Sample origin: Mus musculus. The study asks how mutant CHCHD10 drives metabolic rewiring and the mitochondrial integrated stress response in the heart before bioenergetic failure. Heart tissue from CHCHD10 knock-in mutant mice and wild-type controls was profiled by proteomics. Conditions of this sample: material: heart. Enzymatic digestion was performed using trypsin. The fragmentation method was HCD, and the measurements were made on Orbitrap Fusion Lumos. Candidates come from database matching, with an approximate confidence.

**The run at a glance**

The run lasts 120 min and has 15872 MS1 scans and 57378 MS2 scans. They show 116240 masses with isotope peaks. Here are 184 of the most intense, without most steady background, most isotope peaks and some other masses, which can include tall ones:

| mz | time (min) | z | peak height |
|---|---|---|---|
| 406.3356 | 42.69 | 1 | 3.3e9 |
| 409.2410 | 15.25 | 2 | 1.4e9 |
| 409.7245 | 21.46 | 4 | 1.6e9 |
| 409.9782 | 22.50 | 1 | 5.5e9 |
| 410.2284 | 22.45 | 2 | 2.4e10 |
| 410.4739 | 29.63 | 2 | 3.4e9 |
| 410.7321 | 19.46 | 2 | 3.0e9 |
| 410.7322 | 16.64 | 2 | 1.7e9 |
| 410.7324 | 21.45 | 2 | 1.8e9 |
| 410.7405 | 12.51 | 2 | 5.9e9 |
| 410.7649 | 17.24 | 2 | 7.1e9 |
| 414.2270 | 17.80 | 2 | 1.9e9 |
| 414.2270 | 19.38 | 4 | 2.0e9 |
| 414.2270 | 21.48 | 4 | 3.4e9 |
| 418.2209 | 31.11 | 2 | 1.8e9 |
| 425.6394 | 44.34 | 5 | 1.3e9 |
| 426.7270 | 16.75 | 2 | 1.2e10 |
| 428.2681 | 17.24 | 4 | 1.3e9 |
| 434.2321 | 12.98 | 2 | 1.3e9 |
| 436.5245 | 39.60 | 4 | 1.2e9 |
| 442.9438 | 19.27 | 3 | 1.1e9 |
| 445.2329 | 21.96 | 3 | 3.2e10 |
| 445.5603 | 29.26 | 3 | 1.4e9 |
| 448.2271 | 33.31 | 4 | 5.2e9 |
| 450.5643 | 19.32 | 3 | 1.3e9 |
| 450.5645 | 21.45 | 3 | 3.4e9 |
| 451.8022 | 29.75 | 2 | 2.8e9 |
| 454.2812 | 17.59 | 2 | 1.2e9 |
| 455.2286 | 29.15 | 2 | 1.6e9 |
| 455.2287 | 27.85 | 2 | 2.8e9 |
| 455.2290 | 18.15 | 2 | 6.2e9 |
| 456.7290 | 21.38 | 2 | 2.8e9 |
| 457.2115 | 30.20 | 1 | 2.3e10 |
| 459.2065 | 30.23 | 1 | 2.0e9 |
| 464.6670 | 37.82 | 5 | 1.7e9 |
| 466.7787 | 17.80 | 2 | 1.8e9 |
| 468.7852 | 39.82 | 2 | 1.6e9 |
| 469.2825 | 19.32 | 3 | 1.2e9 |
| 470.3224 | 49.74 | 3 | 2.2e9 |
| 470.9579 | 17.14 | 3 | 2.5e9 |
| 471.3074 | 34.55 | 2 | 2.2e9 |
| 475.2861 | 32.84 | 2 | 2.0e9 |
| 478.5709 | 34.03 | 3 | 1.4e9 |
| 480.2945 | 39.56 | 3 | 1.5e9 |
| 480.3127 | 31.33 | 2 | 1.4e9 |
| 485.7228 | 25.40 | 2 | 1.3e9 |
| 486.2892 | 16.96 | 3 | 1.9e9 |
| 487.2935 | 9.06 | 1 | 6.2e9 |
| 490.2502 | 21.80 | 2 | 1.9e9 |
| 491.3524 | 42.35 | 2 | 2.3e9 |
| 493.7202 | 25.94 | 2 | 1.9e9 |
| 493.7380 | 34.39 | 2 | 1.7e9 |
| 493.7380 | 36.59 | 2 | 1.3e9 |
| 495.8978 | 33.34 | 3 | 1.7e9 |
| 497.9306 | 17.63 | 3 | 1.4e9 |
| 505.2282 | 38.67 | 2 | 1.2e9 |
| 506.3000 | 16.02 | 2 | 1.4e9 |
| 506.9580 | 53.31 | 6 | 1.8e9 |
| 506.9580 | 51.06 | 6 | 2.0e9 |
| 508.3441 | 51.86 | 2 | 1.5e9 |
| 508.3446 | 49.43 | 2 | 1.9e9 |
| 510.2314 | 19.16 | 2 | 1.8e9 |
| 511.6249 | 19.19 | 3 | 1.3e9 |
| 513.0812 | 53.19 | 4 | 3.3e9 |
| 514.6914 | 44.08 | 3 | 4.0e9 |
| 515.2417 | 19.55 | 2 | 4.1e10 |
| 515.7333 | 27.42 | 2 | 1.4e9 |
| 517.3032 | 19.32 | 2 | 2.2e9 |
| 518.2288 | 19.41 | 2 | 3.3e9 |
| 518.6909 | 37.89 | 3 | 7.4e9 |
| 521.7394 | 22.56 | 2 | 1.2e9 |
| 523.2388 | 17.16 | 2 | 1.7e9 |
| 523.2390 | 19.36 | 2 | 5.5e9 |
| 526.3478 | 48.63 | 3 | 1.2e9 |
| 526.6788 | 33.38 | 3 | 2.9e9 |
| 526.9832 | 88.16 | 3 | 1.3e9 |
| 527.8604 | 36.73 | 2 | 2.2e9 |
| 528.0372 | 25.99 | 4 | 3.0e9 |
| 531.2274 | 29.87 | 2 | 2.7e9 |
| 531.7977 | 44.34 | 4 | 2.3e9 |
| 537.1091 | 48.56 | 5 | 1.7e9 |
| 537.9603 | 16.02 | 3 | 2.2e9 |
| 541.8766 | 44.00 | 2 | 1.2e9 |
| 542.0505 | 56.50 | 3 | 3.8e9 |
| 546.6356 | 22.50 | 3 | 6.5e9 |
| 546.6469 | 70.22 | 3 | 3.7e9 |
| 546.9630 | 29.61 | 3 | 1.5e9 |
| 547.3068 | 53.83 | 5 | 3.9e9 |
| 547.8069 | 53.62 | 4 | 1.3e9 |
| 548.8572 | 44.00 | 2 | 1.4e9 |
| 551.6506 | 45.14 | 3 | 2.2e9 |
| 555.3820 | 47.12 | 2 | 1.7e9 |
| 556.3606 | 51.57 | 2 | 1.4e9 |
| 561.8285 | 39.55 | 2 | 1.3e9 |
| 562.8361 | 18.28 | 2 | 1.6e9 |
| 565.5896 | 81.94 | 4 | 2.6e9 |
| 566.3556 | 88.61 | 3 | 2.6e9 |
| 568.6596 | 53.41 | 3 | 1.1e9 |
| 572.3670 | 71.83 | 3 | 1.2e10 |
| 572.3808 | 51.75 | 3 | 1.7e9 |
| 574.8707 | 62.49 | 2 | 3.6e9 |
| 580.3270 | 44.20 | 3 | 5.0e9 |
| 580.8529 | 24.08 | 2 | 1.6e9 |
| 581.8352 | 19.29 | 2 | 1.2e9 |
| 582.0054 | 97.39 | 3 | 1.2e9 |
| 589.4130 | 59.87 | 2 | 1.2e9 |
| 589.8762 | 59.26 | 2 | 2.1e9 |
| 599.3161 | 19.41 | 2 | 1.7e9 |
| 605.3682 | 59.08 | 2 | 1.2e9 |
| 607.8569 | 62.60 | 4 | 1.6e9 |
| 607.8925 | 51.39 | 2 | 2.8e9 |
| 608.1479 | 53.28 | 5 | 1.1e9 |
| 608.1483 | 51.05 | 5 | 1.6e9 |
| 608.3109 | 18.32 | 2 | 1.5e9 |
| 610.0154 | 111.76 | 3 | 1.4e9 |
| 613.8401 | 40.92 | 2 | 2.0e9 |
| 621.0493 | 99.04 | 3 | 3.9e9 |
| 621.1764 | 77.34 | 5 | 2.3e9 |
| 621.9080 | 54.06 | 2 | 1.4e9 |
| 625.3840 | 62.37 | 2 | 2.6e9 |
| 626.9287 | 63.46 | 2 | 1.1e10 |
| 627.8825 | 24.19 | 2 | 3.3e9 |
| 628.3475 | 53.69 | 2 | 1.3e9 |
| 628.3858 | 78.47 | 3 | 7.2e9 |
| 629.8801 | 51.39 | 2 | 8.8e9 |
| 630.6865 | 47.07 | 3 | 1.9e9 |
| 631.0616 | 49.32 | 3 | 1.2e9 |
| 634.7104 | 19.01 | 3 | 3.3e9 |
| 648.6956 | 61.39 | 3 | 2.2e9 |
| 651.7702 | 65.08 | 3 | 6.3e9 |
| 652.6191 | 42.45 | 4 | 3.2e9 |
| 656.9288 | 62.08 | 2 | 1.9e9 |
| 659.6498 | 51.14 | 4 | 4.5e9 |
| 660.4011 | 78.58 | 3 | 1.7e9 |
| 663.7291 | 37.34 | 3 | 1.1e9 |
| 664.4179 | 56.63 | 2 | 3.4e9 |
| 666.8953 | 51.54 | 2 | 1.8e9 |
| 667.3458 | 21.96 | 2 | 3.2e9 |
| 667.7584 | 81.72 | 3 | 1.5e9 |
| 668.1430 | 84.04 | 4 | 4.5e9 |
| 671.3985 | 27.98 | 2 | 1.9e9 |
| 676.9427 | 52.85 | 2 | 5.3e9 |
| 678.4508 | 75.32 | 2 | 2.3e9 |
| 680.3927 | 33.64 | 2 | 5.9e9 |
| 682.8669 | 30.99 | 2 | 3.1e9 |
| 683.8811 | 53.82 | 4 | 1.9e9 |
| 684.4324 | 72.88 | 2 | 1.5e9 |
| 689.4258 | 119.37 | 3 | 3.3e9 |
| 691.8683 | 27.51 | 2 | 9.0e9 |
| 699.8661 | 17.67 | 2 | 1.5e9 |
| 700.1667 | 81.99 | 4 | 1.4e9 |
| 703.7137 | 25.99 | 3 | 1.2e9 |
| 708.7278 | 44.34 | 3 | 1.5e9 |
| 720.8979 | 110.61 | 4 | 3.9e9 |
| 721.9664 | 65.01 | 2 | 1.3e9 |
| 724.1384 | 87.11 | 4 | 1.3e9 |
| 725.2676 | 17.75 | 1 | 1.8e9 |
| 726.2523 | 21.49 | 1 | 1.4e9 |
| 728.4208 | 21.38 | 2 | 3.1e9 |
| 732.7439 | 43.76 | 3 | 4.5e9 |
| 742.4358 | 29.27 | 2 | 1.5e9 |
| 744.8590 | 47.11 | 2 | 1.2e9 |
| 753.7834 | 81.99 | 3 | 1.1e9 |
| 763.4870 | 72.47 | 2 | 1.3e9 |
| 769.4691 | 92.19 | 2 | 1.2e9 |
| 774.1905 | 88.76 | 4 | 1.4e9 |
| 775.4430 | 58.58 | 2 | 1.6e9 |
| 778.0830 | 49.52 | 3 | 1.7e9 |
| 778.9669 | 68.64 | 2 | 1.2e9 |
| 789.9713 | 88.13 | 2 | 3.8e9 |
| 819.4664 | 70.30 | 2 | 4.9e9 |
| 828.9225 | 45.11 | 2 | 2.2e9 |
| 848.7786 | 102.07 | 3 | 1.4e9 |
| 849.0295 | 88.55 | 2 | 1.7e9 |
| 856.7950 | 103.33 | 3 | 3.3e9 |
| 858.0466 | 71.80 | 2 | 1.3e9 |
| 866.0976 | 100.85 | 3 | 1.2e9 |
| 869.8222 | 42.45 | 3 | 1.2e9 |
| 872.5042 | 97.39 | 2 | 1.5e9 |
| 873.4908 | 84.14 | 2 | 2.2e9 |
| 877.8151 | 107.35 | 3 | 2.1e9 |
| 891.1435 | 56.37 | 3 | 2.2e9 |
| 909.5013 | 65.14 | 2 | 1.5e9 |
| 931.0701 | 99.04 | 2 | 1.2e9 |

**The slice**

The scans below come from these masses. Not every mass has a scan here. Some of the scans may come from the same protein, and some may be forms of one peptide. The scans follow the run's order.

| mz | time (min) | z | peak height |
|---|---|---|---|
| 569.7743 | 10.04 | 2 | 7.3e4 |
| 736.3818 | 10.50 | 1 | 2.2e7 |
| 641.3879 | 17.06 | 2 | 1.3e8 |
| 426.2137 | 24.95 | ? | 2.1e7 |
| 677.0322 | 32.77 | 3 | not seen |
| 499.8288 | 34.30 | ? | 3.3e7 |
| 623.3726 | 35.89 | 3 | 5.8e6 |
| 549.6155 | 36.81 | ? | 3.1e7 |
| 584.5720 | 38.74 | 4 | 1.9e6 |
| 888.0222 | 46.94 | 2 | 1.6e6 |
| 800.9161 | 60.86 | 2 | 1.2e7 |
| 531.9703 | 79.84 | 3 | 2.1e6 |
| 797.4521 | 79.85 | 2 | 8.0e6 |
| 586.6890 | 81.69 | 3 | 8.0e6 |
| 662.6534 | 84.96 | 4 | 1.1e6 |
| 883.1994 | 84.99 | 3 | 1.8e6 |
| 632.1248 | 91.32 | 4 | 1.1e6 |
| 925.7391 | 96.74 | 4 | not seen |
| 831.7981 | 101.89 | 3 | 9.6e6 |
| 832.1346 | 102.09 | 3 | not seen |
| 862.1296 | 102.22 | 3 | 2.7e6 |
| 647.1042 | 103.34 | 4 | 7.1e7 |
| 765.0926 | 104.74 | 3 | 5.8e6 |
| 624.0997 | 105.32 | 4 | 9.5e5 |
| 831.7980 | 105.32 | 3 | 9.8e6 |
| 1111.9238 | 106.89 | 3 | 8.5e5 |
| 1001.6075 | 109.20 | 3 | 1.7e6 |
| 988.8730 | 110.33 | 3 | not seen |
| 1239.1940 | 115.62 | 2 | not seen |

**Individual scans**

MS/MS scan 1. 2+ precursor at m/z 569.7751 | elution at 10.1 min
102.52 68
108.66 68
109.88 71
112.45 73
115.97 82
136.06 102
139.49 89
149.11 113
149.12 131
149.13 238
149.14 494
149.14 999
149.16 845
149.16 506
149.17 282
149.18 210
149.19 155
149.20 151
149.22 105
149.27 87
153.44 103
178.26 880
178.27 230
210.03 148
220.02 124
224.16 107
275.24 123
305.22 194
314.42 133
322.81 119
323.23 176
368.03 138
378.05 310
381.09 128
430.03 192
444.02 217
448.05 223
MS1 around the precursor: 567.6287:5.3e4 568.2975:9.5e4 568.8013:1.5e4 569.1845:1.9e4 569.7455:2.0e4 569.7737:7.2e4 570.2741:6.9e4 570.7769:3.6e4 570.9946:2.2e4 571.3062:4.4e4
Possible sequences: no peptide assigned

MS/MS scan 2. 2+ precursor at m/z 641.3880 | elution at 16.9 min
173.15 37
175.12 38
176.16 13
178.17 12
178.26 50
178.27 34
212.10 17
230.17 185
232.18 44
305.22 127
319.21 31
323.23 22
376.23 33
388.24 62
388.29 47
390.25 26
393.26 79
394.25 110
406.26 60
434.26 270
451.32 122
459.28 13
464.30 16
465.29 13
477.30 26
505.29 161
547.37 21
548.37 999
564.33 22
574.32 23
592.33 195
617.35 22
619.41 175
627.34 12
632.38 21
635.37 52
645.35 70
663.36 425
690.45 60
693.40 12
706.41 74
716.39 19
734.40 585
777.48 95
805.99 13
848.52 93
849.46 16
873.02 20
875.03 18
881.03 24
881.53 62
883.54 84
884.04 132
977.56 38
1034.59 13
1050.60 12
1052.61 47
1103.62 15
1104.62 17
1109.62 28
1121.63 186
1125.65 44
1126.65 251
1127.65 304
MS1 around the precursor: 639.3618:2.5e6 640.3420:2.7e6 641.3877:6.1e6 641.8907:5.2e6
Possible sequences:
* [TMTpro]-AESAAPK[TMTpro] | about even
* [TMTpro]-ASEAAPK[TMTpro] | less likely
Annotated peaks (top candidate): {"305.22": "whole tag", "451.32": "y1+", "477.30": "a2+", "505.29": "b2+", "548.37": "y2+", "564.33": "a3+", "574.32": "b3-H2O+", "592.33": "b3+", "619.41": "y3+", "632.38": "precursor-H2O++", "635.37": "a4+", "645.35": "b4-H2O+", "663.36": "b4+", "690.45": "y4+", "706.41": "a5+", "716.39": "b5-H2O+", "734.40": "b5+", "777.48": "y5+"}

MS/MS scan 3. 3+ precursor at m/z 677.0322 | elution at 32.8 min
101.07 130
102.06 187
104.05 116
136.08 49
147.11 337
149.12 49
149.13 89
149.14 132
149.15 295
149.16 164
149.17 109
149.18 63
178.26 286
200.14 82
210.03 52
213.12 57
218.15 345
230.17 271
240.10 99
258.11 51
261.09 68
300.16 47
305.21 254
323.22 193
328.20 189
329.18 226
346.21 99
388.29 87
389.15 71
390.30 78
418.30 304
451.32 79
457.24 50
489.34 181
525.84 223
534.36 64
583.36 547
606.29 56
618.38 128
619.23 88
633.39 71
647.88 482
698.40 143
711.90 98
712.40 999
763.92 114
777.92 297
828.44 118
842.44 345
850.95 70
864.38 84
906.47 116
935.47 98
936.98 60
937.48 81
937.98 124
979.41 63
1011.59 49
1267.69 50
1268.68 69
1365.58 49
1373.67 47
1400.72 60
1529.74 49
Possible sequences:
* [TMTpro]-LAEK[TMTpro]DEECTNLR | almost certain
Source protein: Myosin-7B (Myh7b, A2AQP0)
Annotated peaks: {"102.06": "E immonium", "305.21": "whole tag", "329.18": "internal TNL", "390.30": "a1+", "418.30": "b1+", "489.34": "b2+", "525.84": "b4++", "583.36": "b5++", "618.38": "b3+", "633.39": "internal AEK[TMTpro]", "647.88": "b6++", "712.40": "b7++", "979.41": "y8+"}

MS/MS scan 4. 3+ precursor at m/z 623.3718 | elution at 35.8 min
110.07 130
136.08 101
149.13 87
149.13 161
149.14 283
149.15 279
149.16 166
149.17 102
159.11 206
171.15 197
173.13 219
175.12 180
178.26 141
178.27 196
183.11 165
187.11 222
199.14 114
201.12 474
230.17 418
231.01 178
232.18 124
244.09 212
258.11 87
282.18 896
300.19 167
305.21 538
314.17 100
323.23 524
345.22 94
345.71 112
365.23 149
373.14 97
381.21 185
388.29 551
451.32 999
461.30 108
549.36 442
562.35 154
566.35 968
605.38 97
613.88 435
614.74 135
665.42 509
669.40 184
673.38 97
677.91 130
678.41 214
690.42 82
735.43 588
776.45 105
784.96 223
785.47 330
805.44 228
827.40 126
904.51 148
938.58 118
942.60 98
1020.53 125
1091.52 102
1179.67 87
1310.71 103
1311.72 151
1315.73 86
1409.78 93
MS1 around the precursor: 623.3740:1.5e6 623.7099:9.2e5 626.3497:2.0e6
Possible sequences:
* LSVVDQEK[TMTpro]VDK[TMTpro] | almost certain
Source protein: Beta-enolase (Eno3, P21550)
Annotated peaks: {"159.11": "internal SV-CO", "171.15": "internal VV-CO", "173.13": "a2+", "183.11": "b2-H2O+", "187.11": "internal SV", "199.14": "internal VV", "201.12": "b2+", "244.09": "internal DQ", "258.11": "internal QE", "282.18": "b3-H2O+", "300.19": "b3+", "305.21": "whole tag", "314.17": "internal VVD", "373.14": "internal DQE", "451.32": "y1+", "549.36": "y4++", "562.35": "internal EK[TMTpro]", "566.35": "y2+", "613.88": "y5++", "665.42": "y3+", "669.40": "y6-NH3++", "677.91": "y6++", "678.41": "y6++ M+1", "735.43": "y7++", "776.45": "y8-NH3++", "784.96": "y8++", "785.47": "y8++ M+1", "805.44": "internal DQEK[TMTpro]"}

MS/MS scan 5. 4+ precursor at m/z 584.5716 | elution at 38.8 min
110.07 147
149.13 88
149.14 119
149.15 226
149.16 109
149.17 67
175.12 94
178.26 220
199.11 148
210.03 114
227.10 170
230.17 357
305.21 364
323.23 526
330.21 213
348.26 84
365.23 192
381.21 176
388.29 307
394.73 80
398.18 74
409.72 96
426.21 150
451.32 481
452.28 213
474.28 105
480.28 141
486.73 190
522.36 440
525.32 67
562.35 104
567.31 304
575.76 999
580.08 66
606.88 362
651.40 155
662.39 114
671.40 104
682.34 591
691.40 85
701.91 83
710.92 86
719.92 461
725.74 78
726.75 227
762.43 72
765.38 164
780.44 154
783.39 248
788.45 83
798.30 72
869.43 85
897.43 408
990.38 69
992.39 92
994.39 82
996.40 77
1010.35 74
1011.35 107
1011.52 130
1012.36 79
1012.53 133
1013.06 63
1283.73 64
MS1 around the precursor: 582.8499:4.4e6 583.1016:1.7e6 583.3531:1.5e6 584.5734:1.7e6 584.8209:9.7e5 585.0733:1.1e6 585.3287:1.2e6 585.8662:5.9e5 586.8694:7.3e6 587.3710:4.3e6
Possible sequences:
* [TMTpro]-FDDTNPEK[TMTpro]EEAK[TMTpro] | almost certain
Source protein: Glutamine--tRNA ligase (Qars1, Q8BML9)
Annotated peaks: {"305.21": "whole tag", "451.32": "y1+", "452.28": "b1+", "480.28": "y7+++", "522.36": "y2+", "567.31": "b2+", "606.88": "y5++", "651.40": "y3+", "662.39": "y6-H2O++", "671.40": "y6++", "682.34": "b3+", "691.40": "internal EK[TMTpro]E", "710.92": "y7-H2O++", "719.92": "y7++", "762.43": "y4-H2O+", "765.38": "b4-H2O+", "780.44": "y4+", "783.39": "b4+", "788.45": "internal PEK[TMTpro]E", "869.43": "a5+", "897.43": "b5+"}

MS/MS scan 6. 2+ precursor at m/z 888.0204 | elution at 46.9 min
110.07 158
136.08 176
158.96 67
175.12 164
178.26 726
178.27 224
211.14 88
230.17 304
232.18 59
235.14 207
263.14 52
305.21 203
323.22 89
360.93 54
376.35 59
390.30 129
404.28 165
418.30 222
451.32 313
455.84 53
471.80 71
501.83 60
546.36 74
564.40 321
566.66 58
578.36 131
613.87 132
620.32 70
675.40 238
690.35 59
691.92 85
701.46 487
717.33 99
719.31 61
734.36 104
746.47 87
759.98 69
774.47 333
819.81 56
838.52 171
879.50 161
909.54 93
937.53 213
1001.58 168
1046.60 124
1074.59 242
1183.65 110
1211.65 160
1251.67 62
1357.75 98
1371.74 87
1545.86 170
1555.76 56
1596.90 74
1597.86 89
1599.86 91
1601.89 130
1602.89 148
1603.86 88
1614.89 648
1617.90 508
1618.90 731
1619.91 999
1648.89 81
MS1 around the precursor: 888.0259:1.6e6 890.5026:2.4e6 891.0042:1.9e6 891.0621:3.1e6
Possible sequences:
* [TMTpro]-IGAEVYHHLK[TMTpro] | highly likely
Source protein: Beta-enolase (Eno3, P21550)
Annotated peaks: {"110.07": "H immonium", "136.08": "Y immonium", "305.21": "whole tag", "390.30": "a1+", "418.30": "b1+", "451.32": "y1+", "546.36": "b3+", "564.40": "y2+", "675.40": "b4+", "701.46": "y3+", "746.47": "a5+", "774.47": "b5+", "838.52": "y4+", "909.54": "a6+", "937.53": "b6+", "1001.58": "y5+", "1046.60": "a7+", "1074.59": "b7+", "1183.65": "a8+", "1211.65": "b8+", "1357.75": "y9+"}

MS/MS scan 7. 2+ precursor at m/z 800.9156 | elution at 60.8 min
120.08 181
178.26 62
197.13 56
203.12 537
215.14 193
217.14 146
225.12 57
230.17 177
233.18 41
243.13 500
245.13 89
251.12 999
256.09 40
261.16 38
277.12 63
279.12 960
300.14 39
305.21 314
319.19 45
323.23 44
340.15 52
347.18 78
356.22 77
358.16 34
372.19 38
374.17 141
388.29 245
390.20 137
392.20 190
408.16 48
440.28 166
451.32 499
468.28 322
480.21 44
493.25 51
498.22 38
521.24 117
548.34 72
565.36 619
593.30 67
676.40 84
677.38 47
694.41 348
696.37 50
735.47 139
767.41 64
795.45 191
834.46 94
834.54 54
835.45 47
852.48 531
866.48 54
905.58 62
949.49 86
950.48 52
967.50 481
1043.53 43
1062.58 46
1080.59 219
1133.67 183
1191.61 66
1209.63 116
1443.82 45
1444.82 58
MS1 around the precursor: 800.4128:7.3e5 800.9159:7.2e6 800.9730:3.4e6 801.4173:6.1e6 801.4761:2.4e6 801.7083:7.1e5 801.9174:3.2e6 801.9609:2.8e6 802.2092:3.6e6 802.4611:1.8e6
Possible sequences:
* FMIELDGTENK[TMTpro] | almost certain
Source protein: Beta-enolase (Eno3, P21550)
Annotated peaks: {"120.08": "F immonium", "215.14": "internal IE-CO", "217.14": "internal MI-CO", "225.12": "internal IE-H2O", "243.13": "internal IE", "245.13": "internal MI", "251.12": "a2+", "279.12": "b2+", "305.21": "whole tag", "340.15": "internal ELD-H2O", "356.22": "internal IEL", "358.16": "internal ELD", "374.17": "internal MIE", "392.20": "b3+", "451.32": "y1+", "493.25": "a4+", "521.24": "b4+", "548.34": "y2-NH3+", "565.36": "y2+", "676.40": "y3-H2O+", "677.38": "y3-NH3+", "694.41": "y3+", "795.45": "y4+", "834.46": "y5-H2O+", "835.45": "y5-NH3+", "852.48": "y5+", "949.49": "y6-H2O+", "950.48": "y6-NH3+", "967.50": "y6+", "1062.58": "y7-H2O+", "1080.59": "y7+", "1191.61": "y8-H2O+", "1209.63": "y8+"}

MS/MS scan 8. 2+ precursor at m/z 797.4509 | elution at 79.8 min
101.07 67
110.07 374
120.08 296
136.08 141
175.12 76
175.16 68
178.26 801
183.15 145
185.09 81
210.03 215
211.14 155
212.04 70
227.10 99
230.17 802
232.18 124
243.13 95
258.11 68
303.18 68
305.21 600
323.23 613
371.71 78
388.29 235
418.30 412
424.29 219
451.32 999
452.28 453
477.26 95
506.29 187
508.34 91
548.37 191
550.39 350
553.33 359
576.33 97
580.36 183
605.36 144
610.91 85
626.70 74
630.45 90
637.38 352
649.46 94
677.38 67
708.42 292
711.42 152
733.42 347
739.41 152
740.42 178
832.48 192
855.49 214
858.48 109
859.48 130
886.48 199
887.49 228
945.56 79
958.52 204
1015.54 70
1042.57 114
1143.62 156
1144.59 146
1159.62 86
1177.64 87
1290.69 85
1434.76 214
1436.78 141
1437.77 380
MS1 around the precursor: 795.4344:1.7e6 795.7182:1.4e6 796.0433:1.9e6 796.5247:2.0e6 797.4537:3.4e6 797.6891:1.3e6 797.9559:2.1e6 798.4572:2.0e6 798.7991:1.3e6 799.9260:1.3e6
Possible sequences:
* [TMTpro]-FTWFAGEK[TMTpro] | almost certain
Source protein: Glutathione S-transferase Mu 5 (Gstm5, P48774)
Annotated peaks: {"120.08": "F immonium", "258.11": "internal AGE", "305.21": "whole tag", "424.29": "a1+", "451.32": "y1+", "452.28": "b1+", "553.33": "b2+", "580.36": "y2+", "637.38": "y3+", "708.42": "y4+", "711.42": "a3+", "739.41": "b3+", "855.49": "y5+", "858.48": "a4+", "886.48": "b4+"}

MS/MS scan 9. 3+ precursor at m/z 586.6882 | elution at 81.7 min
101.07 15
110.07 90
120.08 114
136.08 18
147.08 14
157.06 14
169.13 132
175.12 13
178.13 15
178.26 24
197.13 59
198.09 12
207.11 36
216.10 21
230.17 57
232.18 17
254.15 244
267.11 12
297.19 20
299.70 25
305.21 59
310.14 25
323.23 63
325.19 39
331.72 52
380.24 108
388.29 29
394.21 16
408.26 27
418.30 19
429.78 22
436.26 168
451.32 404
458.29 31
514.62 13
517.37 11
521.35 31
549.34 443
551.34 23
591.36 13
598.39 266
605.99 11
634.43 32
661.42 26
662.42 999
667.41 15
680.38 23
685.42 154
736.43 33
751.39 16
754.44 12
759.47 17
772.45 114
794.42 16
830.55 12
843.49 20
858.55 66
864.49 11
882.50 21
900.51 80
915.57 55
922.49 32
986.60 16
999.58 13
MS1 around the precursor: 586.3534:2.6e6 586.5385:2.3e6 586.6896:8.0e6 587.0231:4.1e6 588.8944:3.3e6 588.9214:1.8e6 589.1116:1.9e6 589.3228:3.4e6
Possible sequences:
* [TMTpro]-MILPVGASSFK[TMTpro] | almost certain
Source protein: Beta-enolase (Eno3, P21550)
Annotated peaks: {"120.08": "F immonium", "169.13": "internal PV-CO", "197.13": "internal PV", "198.09": "internal GAS-H2O", "216.10": "internal GAS", "254.15": "internal PVG", "299.70": "y2++", "305.21": "whole tag", "325.19": "internal PVGA", "408.26": "a1+", "436.26": "b1+", "451.32": "y1+", "521.35": "a2+", "549.34": "b2+", "598.39": "y2+", "634.43": "a3+", "662.42": "b3+", "667.41": "y3-H2O+", "685.42": "y3+", "754.44": "y4-H2O+", "759.47": "b4+", "772.45": "y4+", "830.55": "a5+", "843.49": "y5+", "858.55": "b5+", "882.50": "y6-H2O+", "900.51": "y6+", "915.57": "b6+", "986.60": "b7+", "999.58": "y7+"}

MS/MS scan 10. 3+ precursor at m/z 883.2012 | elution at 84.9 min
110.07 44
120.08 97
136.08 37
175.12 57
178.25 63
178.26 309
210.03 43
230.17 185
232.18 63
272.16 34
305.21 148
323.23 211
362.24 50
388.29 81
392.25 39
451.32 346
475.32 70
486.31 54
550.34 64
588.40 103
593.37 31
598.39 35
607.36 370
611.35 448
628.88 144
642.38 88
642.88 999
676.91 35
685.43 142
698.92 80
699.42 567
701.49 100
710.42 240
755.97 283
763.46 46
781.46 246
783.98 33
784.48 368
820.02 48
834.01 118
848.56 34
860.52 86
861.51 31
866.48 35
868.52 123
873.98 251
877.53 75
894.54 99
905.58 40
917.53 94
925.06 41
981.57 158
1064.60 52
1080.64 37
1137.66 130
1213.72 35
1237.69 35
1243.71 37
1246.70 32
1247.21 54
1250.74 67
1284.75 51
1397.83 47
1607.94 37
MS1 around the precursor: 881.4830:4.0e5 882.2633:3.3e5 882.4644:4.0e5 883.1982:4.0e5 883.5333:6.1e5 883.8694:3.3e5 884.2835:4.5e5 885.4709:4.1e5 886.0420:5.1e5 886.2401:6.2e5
Possible sequences:
* [TMTpro]-SK[TMTpro]FGANAILGVSLAVC[Carbamidomethyl]K[TMTpro] | almost certain
Source protein: Beta-enolase (Eno3, P21550) (or a close relative)
Annotated peaks: {"120.08": "F immonium", "272.16": "internal SLA", "305.21": "whole tag", "392.25": "b1+", "451.32": "y1+", "486.31": "b3++", "550.34": "b5++", "607.36": "b6++", "611.35": "y2+", "642.88": "b7++", "699.42": "b8++", "710.42": "y3+", "755.97": "b9++", "781.46": "y4+", "784.48": "b10++", "834.01": "b11++", "868.52": "b12-H2O++", "877.53": "b12++", "894.54": "y5+", "925.06": "b13-H2O++", "981.57": "y6+", "1080.64": "y7+", "1137.66": "y8+", "1213.72": "b6+", "1250.74": "y9+", "1284.75": "b7+", "1397.83": "b8+"}

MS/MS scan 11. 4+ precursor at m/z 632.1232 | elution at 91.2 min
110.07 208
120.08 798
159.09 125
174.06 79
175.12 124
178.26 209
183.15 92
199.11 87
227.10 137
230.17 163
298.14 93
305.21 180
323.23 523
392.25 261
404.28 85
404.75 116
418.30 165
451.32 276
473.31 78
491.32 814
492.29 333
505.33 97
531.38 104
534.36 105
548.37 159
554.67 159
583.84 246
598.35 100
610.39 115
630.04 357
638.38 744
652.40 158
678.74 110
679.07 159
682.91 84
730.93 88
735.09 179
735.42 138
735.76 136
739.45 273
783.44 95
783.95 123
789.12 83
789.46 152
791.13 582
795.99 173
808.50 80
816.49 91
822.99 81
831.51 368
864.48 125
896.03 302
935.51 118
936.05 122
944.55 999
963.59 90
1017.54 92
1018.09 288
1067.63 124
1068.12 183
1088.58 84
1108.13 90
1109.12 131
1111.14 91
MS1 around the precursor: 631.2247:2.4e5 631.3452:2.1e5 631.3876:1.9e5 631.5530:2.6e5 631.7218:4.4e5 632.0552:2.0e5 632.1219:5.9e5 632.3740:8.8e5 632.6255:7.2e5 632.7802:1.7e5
Possible sequences: no reliable match

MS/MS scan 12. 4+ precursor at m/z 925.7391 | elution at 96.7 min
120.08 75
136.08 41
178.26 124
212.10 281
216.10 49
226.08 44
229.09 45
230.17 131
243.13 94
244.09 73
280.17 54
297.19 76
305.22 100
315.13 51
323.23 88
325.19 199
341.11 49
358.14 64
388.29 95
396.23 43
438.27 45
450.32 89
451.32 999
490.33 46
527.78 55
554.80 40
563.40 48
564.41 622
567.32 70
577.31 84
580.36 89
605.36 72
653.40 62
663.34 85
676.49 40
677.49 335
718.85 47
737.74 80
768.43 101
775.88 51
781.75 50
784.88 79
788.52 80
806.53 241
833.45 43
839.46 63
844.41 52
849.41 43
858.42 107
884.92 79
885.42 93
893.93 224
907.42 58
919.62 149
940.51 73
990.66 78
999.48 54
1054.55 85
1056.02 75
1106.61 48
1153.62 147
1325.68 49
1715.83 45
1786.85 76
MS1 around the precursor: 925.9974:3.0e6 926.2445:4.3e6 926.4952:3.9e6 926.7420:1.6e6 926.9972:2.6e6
Possible sequences:
* YGK[TMTpro]DATNVGDEGGFAPNILENNEALELLK[TMTpro] | almost certain
Source protein: Beta-enolase (Eno3, P21550)
Annotated peaks: {"120.08": "F immonium", "136.08": "Y immonium", "212.10": "internal PN", "216.10": "internal TN", "226.08": "internal EN-H2O", "229.09": "internal NN", "243.13": "internal LE", "244.09": "internal EN", "305.22": "whole tag", "315.13": "internal NEA", "325.19": "internal PNI", "358.14": "internal ENN", "396.23": "internal APNI", "438.27": "internal PNIL", "451.32": "y1+", "490.33": "internal GK[TMTpro]", "527.78": "b7++", "564.41": "y2+", "567.32": "internal PNILE", "577.31": "b8++", "605.36": "internal GK[TMTpro]D", "653.40": "b3+", "663.34": "b10++", "677.49": "y3+", "718.85": "b11-H2O++", "768.43": "b4+", "775.88": "b13-H2O++", "784.88": "b13++", "788.52": "y4-H2O+", "806.53": "y4+", "839.46": "b5+", "849.41": "b14-H2O++", "858.42": "b14++", "884.92": "b15-H2O++", "885.42": "b15-NH3++", "893.93": "b15++", "919.62": "y5+", "940.51": "b6+", "990.66": "y6+", "999.48": "b17++", "1054.55": "b7+", "1056.02": "b18++", "1153.62": "b8+", "1325.68": "b10+", "1715.83": "b14+", "1786.85": "b15+"}

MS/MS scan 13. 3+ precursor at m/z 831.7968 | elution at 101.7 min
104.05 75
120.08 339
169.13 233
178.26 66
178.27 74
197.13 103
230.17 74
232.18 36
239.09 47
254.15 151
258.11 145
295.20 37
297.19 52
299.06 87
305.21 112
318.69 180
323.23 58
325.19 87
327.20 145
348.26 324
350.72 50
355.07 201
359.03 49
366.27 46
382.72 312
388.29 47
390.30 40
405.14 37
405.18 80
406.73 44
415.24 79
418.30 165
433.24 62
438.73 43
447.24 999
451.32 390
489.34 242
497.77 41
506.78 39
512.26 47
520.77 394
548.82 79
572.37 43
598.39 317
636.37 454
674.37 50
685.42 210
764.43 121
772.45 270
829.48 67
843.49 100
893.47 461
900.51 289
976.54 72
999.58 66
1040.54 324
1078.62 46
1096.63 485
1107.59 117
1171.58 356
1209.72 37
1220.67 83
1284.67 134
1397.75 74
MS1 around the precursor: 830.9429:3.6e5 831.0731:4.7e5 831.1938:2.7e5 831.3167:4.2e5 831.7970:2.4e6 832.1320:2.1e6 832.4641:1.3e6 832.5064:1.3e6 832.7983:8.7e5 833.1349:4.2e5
Relative to scan 9, the neutral mass is about 735.33 Da heavier. Shared peaks include that scan's y1+, y2+, y3+, y4+, y5+, y6+ and y7+. Shifted by that mass: that scan's b1+ to 1171.58 (b7+ here), b2+ to 1284.67 (b8+ here), b3+ to 1397.75 (b9+ here).
Possible sequences:
* [TMTpro]-LAM[Oxidation]QEFMILPVGASSFK[TMTpro] | almost certain
Source protein: Beta-enolase (Eno3, P21550)
Annotated peaks: {"104.05": "M immonium", "120.08": "F immonium", "169.13": "internal PV-CO", "197.13": "internal PV", "254.15": "internal PVG", "258.11": "internal QE", "305.21": "whole tag", "325.19": "internal PVGA", "390.30": "a1+", "405.14": "internal M[Oxidation]QE", "405.18": "internal QEF", "418.30": "b1+", "451.32": "y1+", "489.34": "b2+", "548.82": "y8++", "572.37": "b3-CH4SO+", "598.39": "y2+", "636.37": "b3+", "685.42": "y3+", "764.43": "b4+", "772.45": "y4+", "829.48": "b5-CH4SO+", "843.49": "y5+", "893.47": "b5+", "900.51": "y6+", "976.54": "b6-CH4SO+", "999.58": "y7+", "1040.54": "b6+", "1078.62": "y8-H2O+", "1096.63": "y8+", "1107.59": "b7-CH4SO+", "1171.58": "b7+", "1209.72": "y9+", "1220.67": "b8-CH4SO+", "1284.67": "b8+", "1397.75": "b9+"}

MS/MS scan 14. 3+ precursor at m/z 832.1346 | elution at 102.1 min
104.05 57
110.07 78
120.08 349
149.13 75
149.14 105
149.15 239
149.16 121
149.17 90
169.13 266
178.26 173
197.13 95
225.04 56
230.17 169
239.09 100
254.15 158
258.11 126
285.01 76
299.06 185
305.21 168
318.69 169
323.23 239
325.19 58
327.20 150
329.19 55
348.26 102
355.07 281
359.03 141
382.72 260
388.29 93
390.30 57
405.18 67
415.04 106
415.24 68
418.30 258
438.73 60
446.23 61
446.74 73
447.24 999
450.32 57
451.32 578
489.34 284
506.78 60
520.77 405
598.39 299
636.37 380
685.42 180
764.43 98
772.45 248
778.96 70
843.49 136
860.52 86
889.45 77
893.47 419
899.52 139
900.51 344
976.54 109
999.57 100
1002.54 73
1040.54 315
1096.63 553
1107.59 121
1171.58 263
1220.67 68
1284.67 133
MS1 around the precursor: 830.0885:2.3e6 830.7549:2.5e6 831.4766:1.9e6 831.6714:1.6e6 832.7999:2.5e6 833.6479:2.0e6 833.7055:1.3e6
Possible sequences:
* [TMTpro]-LAM[Oxidation]QEFMILPVGASSFK[TMTpro] selected as M+1 | almost certain
Source protein: Beta-enolase (Eno3, P21550)
Annotated peaks: {"104.05": "M immonium", "120.08": "F immonium", "169.13": "internal PV-CO", "197.13": "internal PV", "254.15": "internal PVG", "258.11": "internal QE", "305.21": "whole tag", "325.19": "internal PVGA", "390.30": "a1+", "405.18": "internal QEF", "418.30": "b1+", "451.32": "y1+", "489.34": "b2+", "598.39": "y2+", "636.37": "b3+", "685.42": "y3+", "764.43": "b4+", "772.45": "y4+", "843.49": "y5+", "893.47": "b5+", "900.51": "y6+", "976.54": "b6-CH4SO+", "999.57": "y7+", "1040.54": "b6+", "1096.63": "y8+", "1107.59": "b7-CH4SO+", "1171.58": "b7+", "1220.67": "b8-CH4SO+", "1284.67": "b8+"}

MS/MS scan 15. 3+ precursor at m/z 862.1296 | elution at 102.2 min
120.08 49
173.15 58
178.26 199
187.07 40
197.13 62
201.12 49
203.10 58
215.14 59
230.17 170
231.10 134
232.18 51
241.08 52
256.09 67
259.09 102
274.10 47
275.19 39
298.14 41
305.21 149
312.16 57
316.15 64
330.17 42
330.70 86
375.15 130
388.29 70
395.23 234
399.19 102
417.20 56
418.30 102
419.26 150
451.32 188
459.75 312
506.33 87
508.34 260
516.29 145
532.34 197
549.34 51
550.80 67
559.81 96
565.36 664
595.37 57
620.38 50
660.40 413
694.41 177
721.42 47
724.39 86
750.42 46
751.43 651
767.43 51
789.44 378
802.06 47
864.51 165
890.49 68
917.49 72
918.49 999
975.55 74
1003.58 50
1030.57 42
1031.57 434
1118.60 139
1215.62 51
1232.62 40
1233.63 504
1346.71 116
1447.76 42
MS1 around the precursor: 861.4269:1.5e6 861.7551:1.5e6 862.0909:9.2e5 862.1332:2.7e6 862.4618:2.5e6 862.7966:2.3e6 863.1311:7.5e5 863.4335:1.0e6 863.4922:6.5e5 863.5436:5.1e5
Possible sequences:
* [TMTpro]-NLQEEISDLTDQVSLSGK[TMTpro] | highly likely
Source protein: Myosin-7B (Myh7b, A2AQP0)
Annotated peaks: {"197.13": "internal LT-H2O", "201.12": "internal IS", "215.14": "internal LT", "231.10": "internal EE-CO", "241.08": "internal EE-H2O", "259.09": "internal EE", "298.14": "internal ISD-H2O", "305.21": "whole tag", "312.16": "internal EIS-H2O", "316.15": "internal ISD", "330.17": "internal EIS", "417.20": "internal SDLT", "419.26": "b1+", "451.32": "y1+", "508.34": "y2+", "532.34": "b2+", "595.37": "y3+", "660.40": "b3+", "789.44": "b4+", "890.49": "a5+", "918.49": "b5+", "1003.58": "a6+", "1031.57": "b6+", "1118.60": "b7+", "1215.62": "b8-H2O+", "1233.63": "b8+", "1346.71": "b9+", "1447.76": "b10+"}

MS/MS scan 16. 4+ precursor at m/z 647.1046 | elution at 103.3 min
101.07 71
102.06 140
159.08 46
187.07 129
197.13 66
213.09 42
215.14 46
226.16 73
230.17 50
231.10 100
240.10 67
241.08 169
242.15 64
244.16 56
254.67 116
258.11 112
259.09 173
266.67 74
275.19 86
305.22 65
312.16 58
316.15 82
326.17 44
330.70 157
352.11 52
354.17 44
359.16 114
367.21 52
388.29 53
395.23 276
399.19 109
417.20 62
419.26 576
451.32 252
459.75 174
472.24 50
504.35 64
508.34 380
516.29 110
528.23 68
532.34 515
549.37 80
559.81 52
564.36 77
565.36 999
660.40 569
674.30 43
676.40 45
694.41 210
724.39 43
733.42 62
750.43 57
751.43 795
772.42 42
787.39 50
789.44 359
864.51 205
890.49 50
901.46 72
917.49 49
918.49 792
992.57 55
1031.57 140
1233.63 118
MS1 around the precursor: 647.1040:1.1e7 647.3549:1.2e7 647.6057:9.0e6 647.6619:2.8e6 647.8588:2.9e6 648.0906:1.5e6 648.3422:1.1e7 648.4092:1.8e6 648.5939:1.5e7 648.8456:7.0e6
Possible sequences:
* [TMTpro]-NLQEEISDLTDQVSLSGK[TMTpro] selected as M+1 | highly likely
* [TMTpro]-NLQEEISDLTDQ[Deamidated]VSLSGK[TMTpro] | less likely
Source protein: Myosin-7B (Myh7b, A2AQP0)
Annotated peaks (top candidate): {"101.07": "Q immonium", "102.06": "E immonium", "197.13": "internal LT-H2O", "215.14": "internal LT", "226.16": "y1++", "231.10": "internal EE-CO", "240.10": "internal QE-H2O", "241.08": "internal EE-H2O", "242.15": "internal LQ", "254.67": "y2++", "258.11": "internal QE", "259.09": "internal EE", "305.22": "whole tag", "316.15": "internal ISD", "417.20": "internal SDLT", "419.26": "b1+", "451.32": "y1+", "504.35": "a2+", "508.34": "y2+", "532.34": "b2+", "660.40": "b3+", "676.40": "y10++", "772.42": "b4-NH3+", "789.44": "b4+", "890.49": "a5+", "901.46": "b5-NH3+", "918.49": "b5+", "1031.57": "b6+", "1233.63": "b8+"}

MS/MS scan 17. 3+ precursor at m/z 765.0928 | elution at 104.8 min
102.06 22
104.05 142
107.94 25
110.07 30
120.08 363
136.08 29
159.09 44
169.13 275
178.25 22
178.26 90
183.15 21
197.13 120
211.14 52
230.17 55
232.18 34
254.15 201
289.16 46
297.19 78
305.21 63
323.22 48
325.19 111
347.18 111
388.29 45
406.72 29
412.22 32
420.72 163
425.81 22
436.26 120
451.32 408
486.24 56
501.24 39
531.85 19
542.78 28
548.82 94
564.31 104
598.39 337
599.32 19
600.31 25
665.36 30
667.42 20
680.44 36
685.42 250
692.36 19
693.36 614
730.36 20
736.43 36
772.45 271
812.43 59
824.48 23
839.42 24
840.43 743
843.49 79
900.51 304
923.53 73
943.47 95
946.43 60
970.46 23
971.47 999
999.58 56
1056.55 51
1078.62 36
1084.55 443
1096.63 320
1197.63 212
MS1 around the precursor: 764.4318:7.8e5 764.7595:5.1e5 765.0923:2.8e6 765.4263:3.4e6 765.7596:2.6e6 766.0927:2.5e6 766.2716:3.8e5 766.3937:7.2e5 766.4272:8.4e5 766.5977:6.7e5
Against scan 9, the neutral mass is about 535.21 Da heavier. The peaks in common include that scan's b1+, y1+, y2+, y3+, y4+, y5+, y6+ and y7+. Moved by the same mass: that scan's b2+ to 1084.55 (b6+ here), b3+ to 1197.63 (b7+ here).
Possible sequences:
* [TMTpro]-MQEFMILPVGASSFK[TMTpro] | almost certain
Source protein: Beta-enolase (Eno3, P21550)
Annotated peaks: {"102.06": "E immonium", "104.05": "M immonium", "120.08": "F immonium", "169.13": "internal PV-CO", "183.15": "internal LP-CO", "197.13": "internal PV", "211.14": "internal LP", "254.15": "internal PVG", "305.21": "whole tag", "325.19": "internal PVGA", "412.22": "internal PVGAS", "436.26": "b1+", "451.32": "y1+", "548.82": "y8++", "564.31": "b2+", "598.39": "y2+", "665.36": "a3+", "667.42": "y3-H2O+", "685.42": "y3+", "693.36": "b3+", "772.45": "y4+", "812.43": "a4+", "840.43": "b4+", "843.49": "y5+", "900.51": "y6+", "943.47": "a5+", "971.47": "b5+", "999.58": "y7+", "1056.55": "a6+", "1078.62": "y8-H2O+", "1084.55": "b6+", "1096.63": "y8+", "1197.63": "b7+"}

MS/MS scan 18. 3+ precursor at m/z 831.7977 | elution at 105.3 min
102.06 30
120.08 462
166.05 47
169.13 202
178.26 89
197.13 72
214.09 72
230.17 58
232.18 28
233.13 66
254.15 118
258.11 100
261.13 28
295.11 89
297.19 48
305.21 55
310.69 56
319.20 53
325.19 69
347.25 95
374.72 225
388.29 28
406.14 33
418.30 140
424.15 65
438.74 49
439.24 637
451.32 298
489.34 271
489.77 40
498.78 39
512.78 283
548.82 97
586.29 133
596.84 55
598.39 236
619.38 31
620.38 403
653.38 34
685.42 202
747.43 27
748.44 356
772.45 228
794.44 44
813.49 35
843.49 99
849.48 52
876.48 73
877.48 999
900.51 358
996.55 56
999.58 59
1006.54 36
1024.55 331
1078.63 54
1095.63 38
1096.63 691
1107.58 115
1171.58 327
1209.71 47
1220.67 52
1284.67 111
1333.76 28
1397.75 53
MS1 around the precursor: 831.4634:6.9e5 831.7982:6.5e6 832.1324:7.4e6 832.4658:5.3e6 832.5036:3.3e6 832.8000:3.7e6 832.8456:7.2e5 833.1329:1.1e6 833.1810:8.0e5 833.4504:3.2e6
Same precursor as scan 13, but 4 min later. A modification may sit on another residue here, which would move the fragments between the two sites. Recurring here: that scan's y3+, y4+, y5+, y6+, y7+, y8+, y8++ and y9+.
Possible sequences:
* [TMTpro]-LAMQEFM[Oxidation]ILPVGASSFK[TMTpro] | almost certain
Source protein: Beta-enolase (Eno3, P21550)
Annotated peaks: {"102.06": "E immonium", "120.08": "F immonium", "169.13": "internal PV-CO", "197.13": "internal PV", "233.13": "internal M[Oxidation]I-CO", "254.15": "internal PVG", "258.11": "internal QE", "261.13": "internal M[Oxidation]I", "295.11": "internal FM[Oxidation]", "305.21": "whole tag", "325.19": "internal PVGA", "406.14": "internal EFM[Oxidation]-H2O", "418.30": "b1+", "424.15": "internal EFM[Oxidation]", "451.32": "y1+", "489.34": "b2+", "548.82": "y8++", "598.39": "y2+", "620.38": "b3+", "685.42": "y3+", "748.44": "b4+", "772.45": "y4+", "843.49": "y5+", "849.48": "a5+", "877.48": "b5+", "900.51": "y6+", "996.55": "a6+", "999.58": "y7+", "1006.54": "b6-H2O+", "1024.55": "b6+", "1078.63": "y8-H2O+", "1096.63": "y8+", "1107.58": "b7-CH4SO+", "1171.58": "b7+", "1209.71": "y9+", "1220.67": "b8-CH4SO+", "1284.67": "b8+", "1397.75": "b9+"}

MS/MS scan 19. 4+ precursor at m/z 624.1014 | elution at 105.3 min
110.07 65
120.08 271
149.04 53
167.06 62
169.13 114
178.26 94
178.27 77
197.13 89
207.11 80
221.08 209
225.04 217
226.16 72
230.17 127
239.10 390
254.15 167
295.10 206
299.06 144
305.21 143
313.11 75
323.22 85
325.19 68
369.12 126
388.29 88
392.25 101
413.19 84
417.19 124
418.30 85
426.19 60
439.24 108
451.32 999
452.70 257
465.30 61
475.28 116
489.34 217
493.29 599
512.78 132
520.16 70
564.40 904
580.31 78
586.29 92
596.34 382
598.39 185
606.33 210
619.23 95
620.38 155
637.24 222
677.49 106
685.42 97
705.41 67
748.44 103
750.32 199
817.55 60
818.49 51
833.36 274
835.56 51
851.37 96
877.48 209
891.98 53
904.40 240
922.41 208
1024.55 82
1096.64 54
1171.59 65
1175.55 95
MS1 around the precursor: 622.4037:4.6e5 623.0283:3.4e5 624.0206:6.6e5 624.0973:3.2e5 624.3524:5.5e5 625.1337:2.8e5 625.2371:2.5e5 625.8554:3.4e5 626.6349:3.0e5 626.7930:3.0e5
The same neutral mass as scan 18, in a different charge state and at about the same time. Recurring here: that scan's b4+, b5+, b6+, b7+, y1+, y2+, y3+ and y8+.
Possible sequences:
* [TMTpro]-LAMQEFM[Oxidation]ILPVGASSFK[TMTpro] | almost certain
Source protein: Beta-enolase (Eno3, P21550)
Annotated peaks: {"120.08": "F immonium", "254.15": "internal PVG", "305.21": "whole tag", "325.19": "internal PVGA", "418.30": "b1+", "451.32": "y1+", "489.34": "b2+", "598.39": "y2+", "620.38": "b3+", "685.42": "y3+", "748.44": "b4+", "877.48": "b5+", "1024.55": "b6+", "1096.64": "y8+", "1171.59": "b7+"}

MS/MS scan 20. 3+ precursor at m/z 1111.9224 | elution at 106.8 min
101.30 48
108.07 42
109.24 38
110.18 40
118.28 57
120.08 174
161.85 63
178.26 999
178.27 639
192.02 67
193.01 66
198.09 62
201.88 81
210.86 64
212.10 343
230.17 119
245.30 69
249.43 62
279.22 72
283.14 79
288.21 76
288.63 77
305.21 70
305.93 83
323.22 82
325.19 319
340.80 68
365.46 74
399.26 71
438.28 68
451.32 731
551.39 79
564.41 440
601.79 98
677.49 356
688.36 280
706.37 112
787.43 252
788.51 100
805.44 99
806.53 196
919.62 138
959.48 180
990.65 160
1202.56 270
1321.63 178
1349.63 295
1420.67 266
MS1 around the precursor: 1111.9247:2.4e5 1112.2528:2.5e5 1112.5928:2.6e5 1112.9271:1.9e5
Possible sequences: unidentified

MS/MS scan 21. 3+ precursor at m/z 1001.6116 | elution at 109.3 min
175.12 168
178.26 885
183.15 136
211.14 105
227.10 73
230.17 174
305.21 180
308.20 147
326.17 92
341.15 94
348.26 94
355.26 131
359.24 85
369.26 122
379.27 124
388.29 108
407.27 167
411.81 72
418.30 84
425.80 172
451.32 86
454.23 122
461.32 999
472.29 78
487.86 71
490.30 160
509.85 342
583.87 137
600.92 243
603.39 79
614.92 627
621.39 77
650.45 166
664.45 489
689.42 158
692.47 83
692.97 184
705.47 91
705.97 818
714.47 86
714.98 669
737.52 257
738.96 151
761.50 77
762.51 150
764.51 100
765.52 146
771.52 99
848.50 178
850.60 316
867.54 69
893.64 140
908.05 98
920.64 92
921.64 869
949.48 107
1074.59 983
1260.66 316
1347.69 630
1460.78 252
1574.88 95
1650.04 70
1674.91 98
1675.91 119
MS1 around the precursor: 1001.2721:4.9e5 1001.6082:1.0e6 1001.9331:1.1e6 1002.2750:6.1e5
Possible sequences: unknown
A peptide near this m/z would explain some peaks: [TMTpro]-K[TMTpro]LAPPLVTLLSGEPEVQYVALR (3+), giving y1+ 175.12, y3+ 359.24, y7+ 848.50, b2+ 850.60, b3+ 921.64, y9+ 1074.59, y11+ 1260.66, y12+ 1347.69, y13+ 1460.78, y15+ 1674.91

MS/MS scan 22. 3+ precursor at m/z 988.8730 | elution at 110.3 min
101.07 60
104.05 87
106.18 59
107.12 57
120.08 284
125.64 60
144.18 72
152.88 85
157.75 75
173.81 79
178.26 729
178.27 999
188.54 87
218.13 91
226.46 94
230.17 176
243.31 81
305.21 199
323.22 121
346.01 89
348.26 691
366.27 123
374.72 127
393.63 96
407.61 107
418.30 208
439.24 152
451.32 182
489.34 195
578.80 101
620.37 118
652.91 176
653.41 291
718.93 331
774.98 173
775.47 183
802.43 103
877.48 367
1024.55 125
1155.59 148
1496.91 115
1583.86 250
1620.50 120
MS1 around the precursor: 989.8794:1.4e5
Against scan 19, this peptide measures about 471.22 Da heavier. Shared peaks include that scan's b1+, b2+, b3+, b5+ and b6+.
Possible sequences:
* [TMTpro]-LAMQEFMILPVGASSFK[TMTpro]EAMR | highly likely
Source protein: Beta-enolase (Eno3, P21550)
Annotated peaks: {"101.07": "Q immonium", "104.05": "M immonium", "120.08": "F immonium", "305.21": "whole tag", "418.30": "b1+", "489.34": "b2+", "620.37": "b3+", "877.48": "b5+", "1024.55": "b6+", "1155.59": "b7+", "1583.86": "y12+"}

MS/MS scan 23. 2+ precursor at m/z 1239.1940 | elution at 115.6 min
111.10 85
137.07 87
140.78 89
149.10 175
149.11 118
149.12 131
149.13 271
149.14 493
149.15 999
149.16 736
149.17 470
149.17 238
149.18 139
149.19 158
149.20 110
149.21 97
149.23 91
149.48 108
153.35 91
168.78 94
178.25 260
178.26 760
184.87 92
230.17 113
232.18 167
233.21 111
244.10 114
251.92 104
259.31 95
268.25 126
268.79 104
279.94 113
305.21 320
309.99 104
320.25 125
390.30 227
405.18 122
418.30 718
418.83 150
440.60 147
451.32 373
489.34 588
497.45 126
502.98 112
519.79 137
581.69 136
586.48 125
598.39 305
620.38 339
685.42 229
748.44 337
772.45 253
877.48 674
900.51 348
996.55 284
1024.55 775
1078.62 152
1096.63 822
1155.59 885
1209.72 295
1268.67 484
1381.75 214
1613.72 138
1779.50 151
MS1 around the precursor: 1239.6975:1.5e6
Against scan 13, this peptide measures about 16.00 Da lighter. Recurring here: that scan's b2+, y1+, y2+, y3+, y4+, y6+, y8+ and y9+. Shifted by that mass: scan 13's b3+ to 620.38, b4+ to 748.44, b5+ to 877.48, b6+ to 1024.55, b7+ to 1155.59.
Possible sequences:
* [TMTpro]-LAMQEFMILPVGASSFK[TMTpro] | almost certain
Source protein: Beta-enolase (Eno3, P21550)
Annotated peaks: {"305.21": "whole tag", "390.30": "a1+", "405.18": "internal QEF", "418.30": "b1+", "451.32": "y1+", "489.34": "b2+", "598.39": "y2+", "620.38": "b3+", "685.42": "y3+", "748.44": "b4+", "772.45": "y4+", "877.48": "b5+", "900.51": "y6+", "996.55": "a6+", "1024.55": "b6+", "1078.62": "y8-H2O+", "1096.63": "y8+", "1155.59": "b7+", "1209.72": "y9+", "1268.67": "b8+", "1381.75": "b9+"}

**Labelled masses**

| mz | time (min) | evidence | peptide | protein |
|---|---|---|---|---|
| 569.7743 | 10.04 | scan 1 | no label | - |
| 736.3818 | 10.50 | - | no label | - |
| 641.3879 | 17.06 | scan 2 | [TMTpro]-AESAAPK[TMTpro] (uncertain) | - |
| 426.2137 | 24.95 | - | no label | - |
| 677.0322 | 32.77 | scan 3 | [TMTpro]-LAEK[TMTpro]DEECTNLR | Myh7b |
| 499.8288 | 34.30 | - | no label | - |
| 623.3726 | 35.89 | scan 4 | LSVVDQEK[TMTpro]VDK[TMTpro] | Eno3 |
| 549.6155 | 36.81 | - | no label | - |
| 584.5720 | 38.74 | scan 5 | [TMTpro]-FDDTNPEK[TMTpro]EEAK[TMTpro] | Qars1 |
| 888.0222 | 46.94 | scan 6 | [TMTpro]-IGAEVYHHLK[TMTpro] | Eno3 |
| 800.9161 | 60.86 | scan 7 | FMIELDGTENK[TMTpro] | Eno3 |
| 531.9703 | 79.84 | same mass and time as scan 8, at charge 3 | [TMTpro]-FTWFAGEK[TMTpro] | Gstm5 |
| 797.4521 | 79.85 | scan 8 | [TMTpro]-FTWFAGEK[TMTpro] | Gstm5 |
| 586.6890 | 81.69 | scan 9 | [TMTpro]-MILPVGASSFK[TMTpro] | Eno3 |
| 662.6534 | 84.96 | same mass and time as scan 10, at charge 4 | [TMTpro]-SK[TMTpro]FGANAILGVSLAVC[Carbamidomethyl]K[TMTpro] | Eno3 (or a close relative) |
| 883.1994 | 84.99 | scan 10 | [TMTpro]-SK[TMTpro]FGANAILGVSLAVC[Carbamidomethyl]K[TMTpro] | Eno3 (or a close relative) |
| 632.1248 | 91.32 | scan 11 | no label | - |
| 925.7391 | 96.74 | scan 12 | YGK[TMTpro]DATNVGDEGGFAPNILENNEALELLK[TMTpro] | Eno3 |
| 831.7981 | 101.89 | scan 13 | [TMTpro]-LAM[Oxidation]QEFMILPVGASSFK[TMTpro] | Eno3 |
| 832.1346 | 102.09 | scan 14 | [TMTpro]-LAM[Oxidation]QEFMILPVGASSFK[TMTpro] selected as M+1 | Eno3 |
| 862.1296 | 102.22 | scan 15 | [TMTpro]-NLQEEISDLTDQVSLSGK[TMTpro] | Myh7b |
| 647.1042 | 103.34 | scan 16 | [TMTpro]-NLQEEISDLTDQVSLSGK[TMTpro] selected as M+1 | Myh7b |
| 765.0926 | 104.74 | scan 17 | [TMTpro]-MQEFMILPVGASSFK[TMTpro] | Eno3 |
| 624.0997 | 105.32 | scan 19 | [TMTpro]-LAMQEFM[Oxidation]ILPVGASSFK[TMTpro] | Eno3 |
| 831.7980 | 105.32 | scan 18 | [TMTpro]-LAMQEFM[Oxidation]ILPVGASSFK[TMTpro] | Eno3 |
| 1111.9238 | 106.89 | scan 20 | no label | - |
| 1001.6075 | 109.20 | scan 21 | no label | - |
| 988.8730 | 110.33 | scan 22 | [TMTpro]-LAMQEFMILPVGASSFK[TMTpro]EAMR | Eno3 |
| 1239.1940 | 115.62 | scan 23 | [TMTpro]-LAMQEFMILPVGASSFK[TMTpro] | Eno3 |

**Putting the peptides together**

- Scans 3, 15 and 16: 2 peptides of Myosin-7B (Myh7b, A2AQP0). These scans cover residues 1511-1528 and 1583-1594 of its 1941 residues.
- Scans 4, 6, 7, 9, 10, 12, 13, 14, 17, 18, 19, 22 and 23: 9 peptides of Beta-enolase (Eno3, P21550). These scans cover residues 82-120, 163-193 and 200-228 of its 434 residues. 1 of the peptides could also come from a close relative.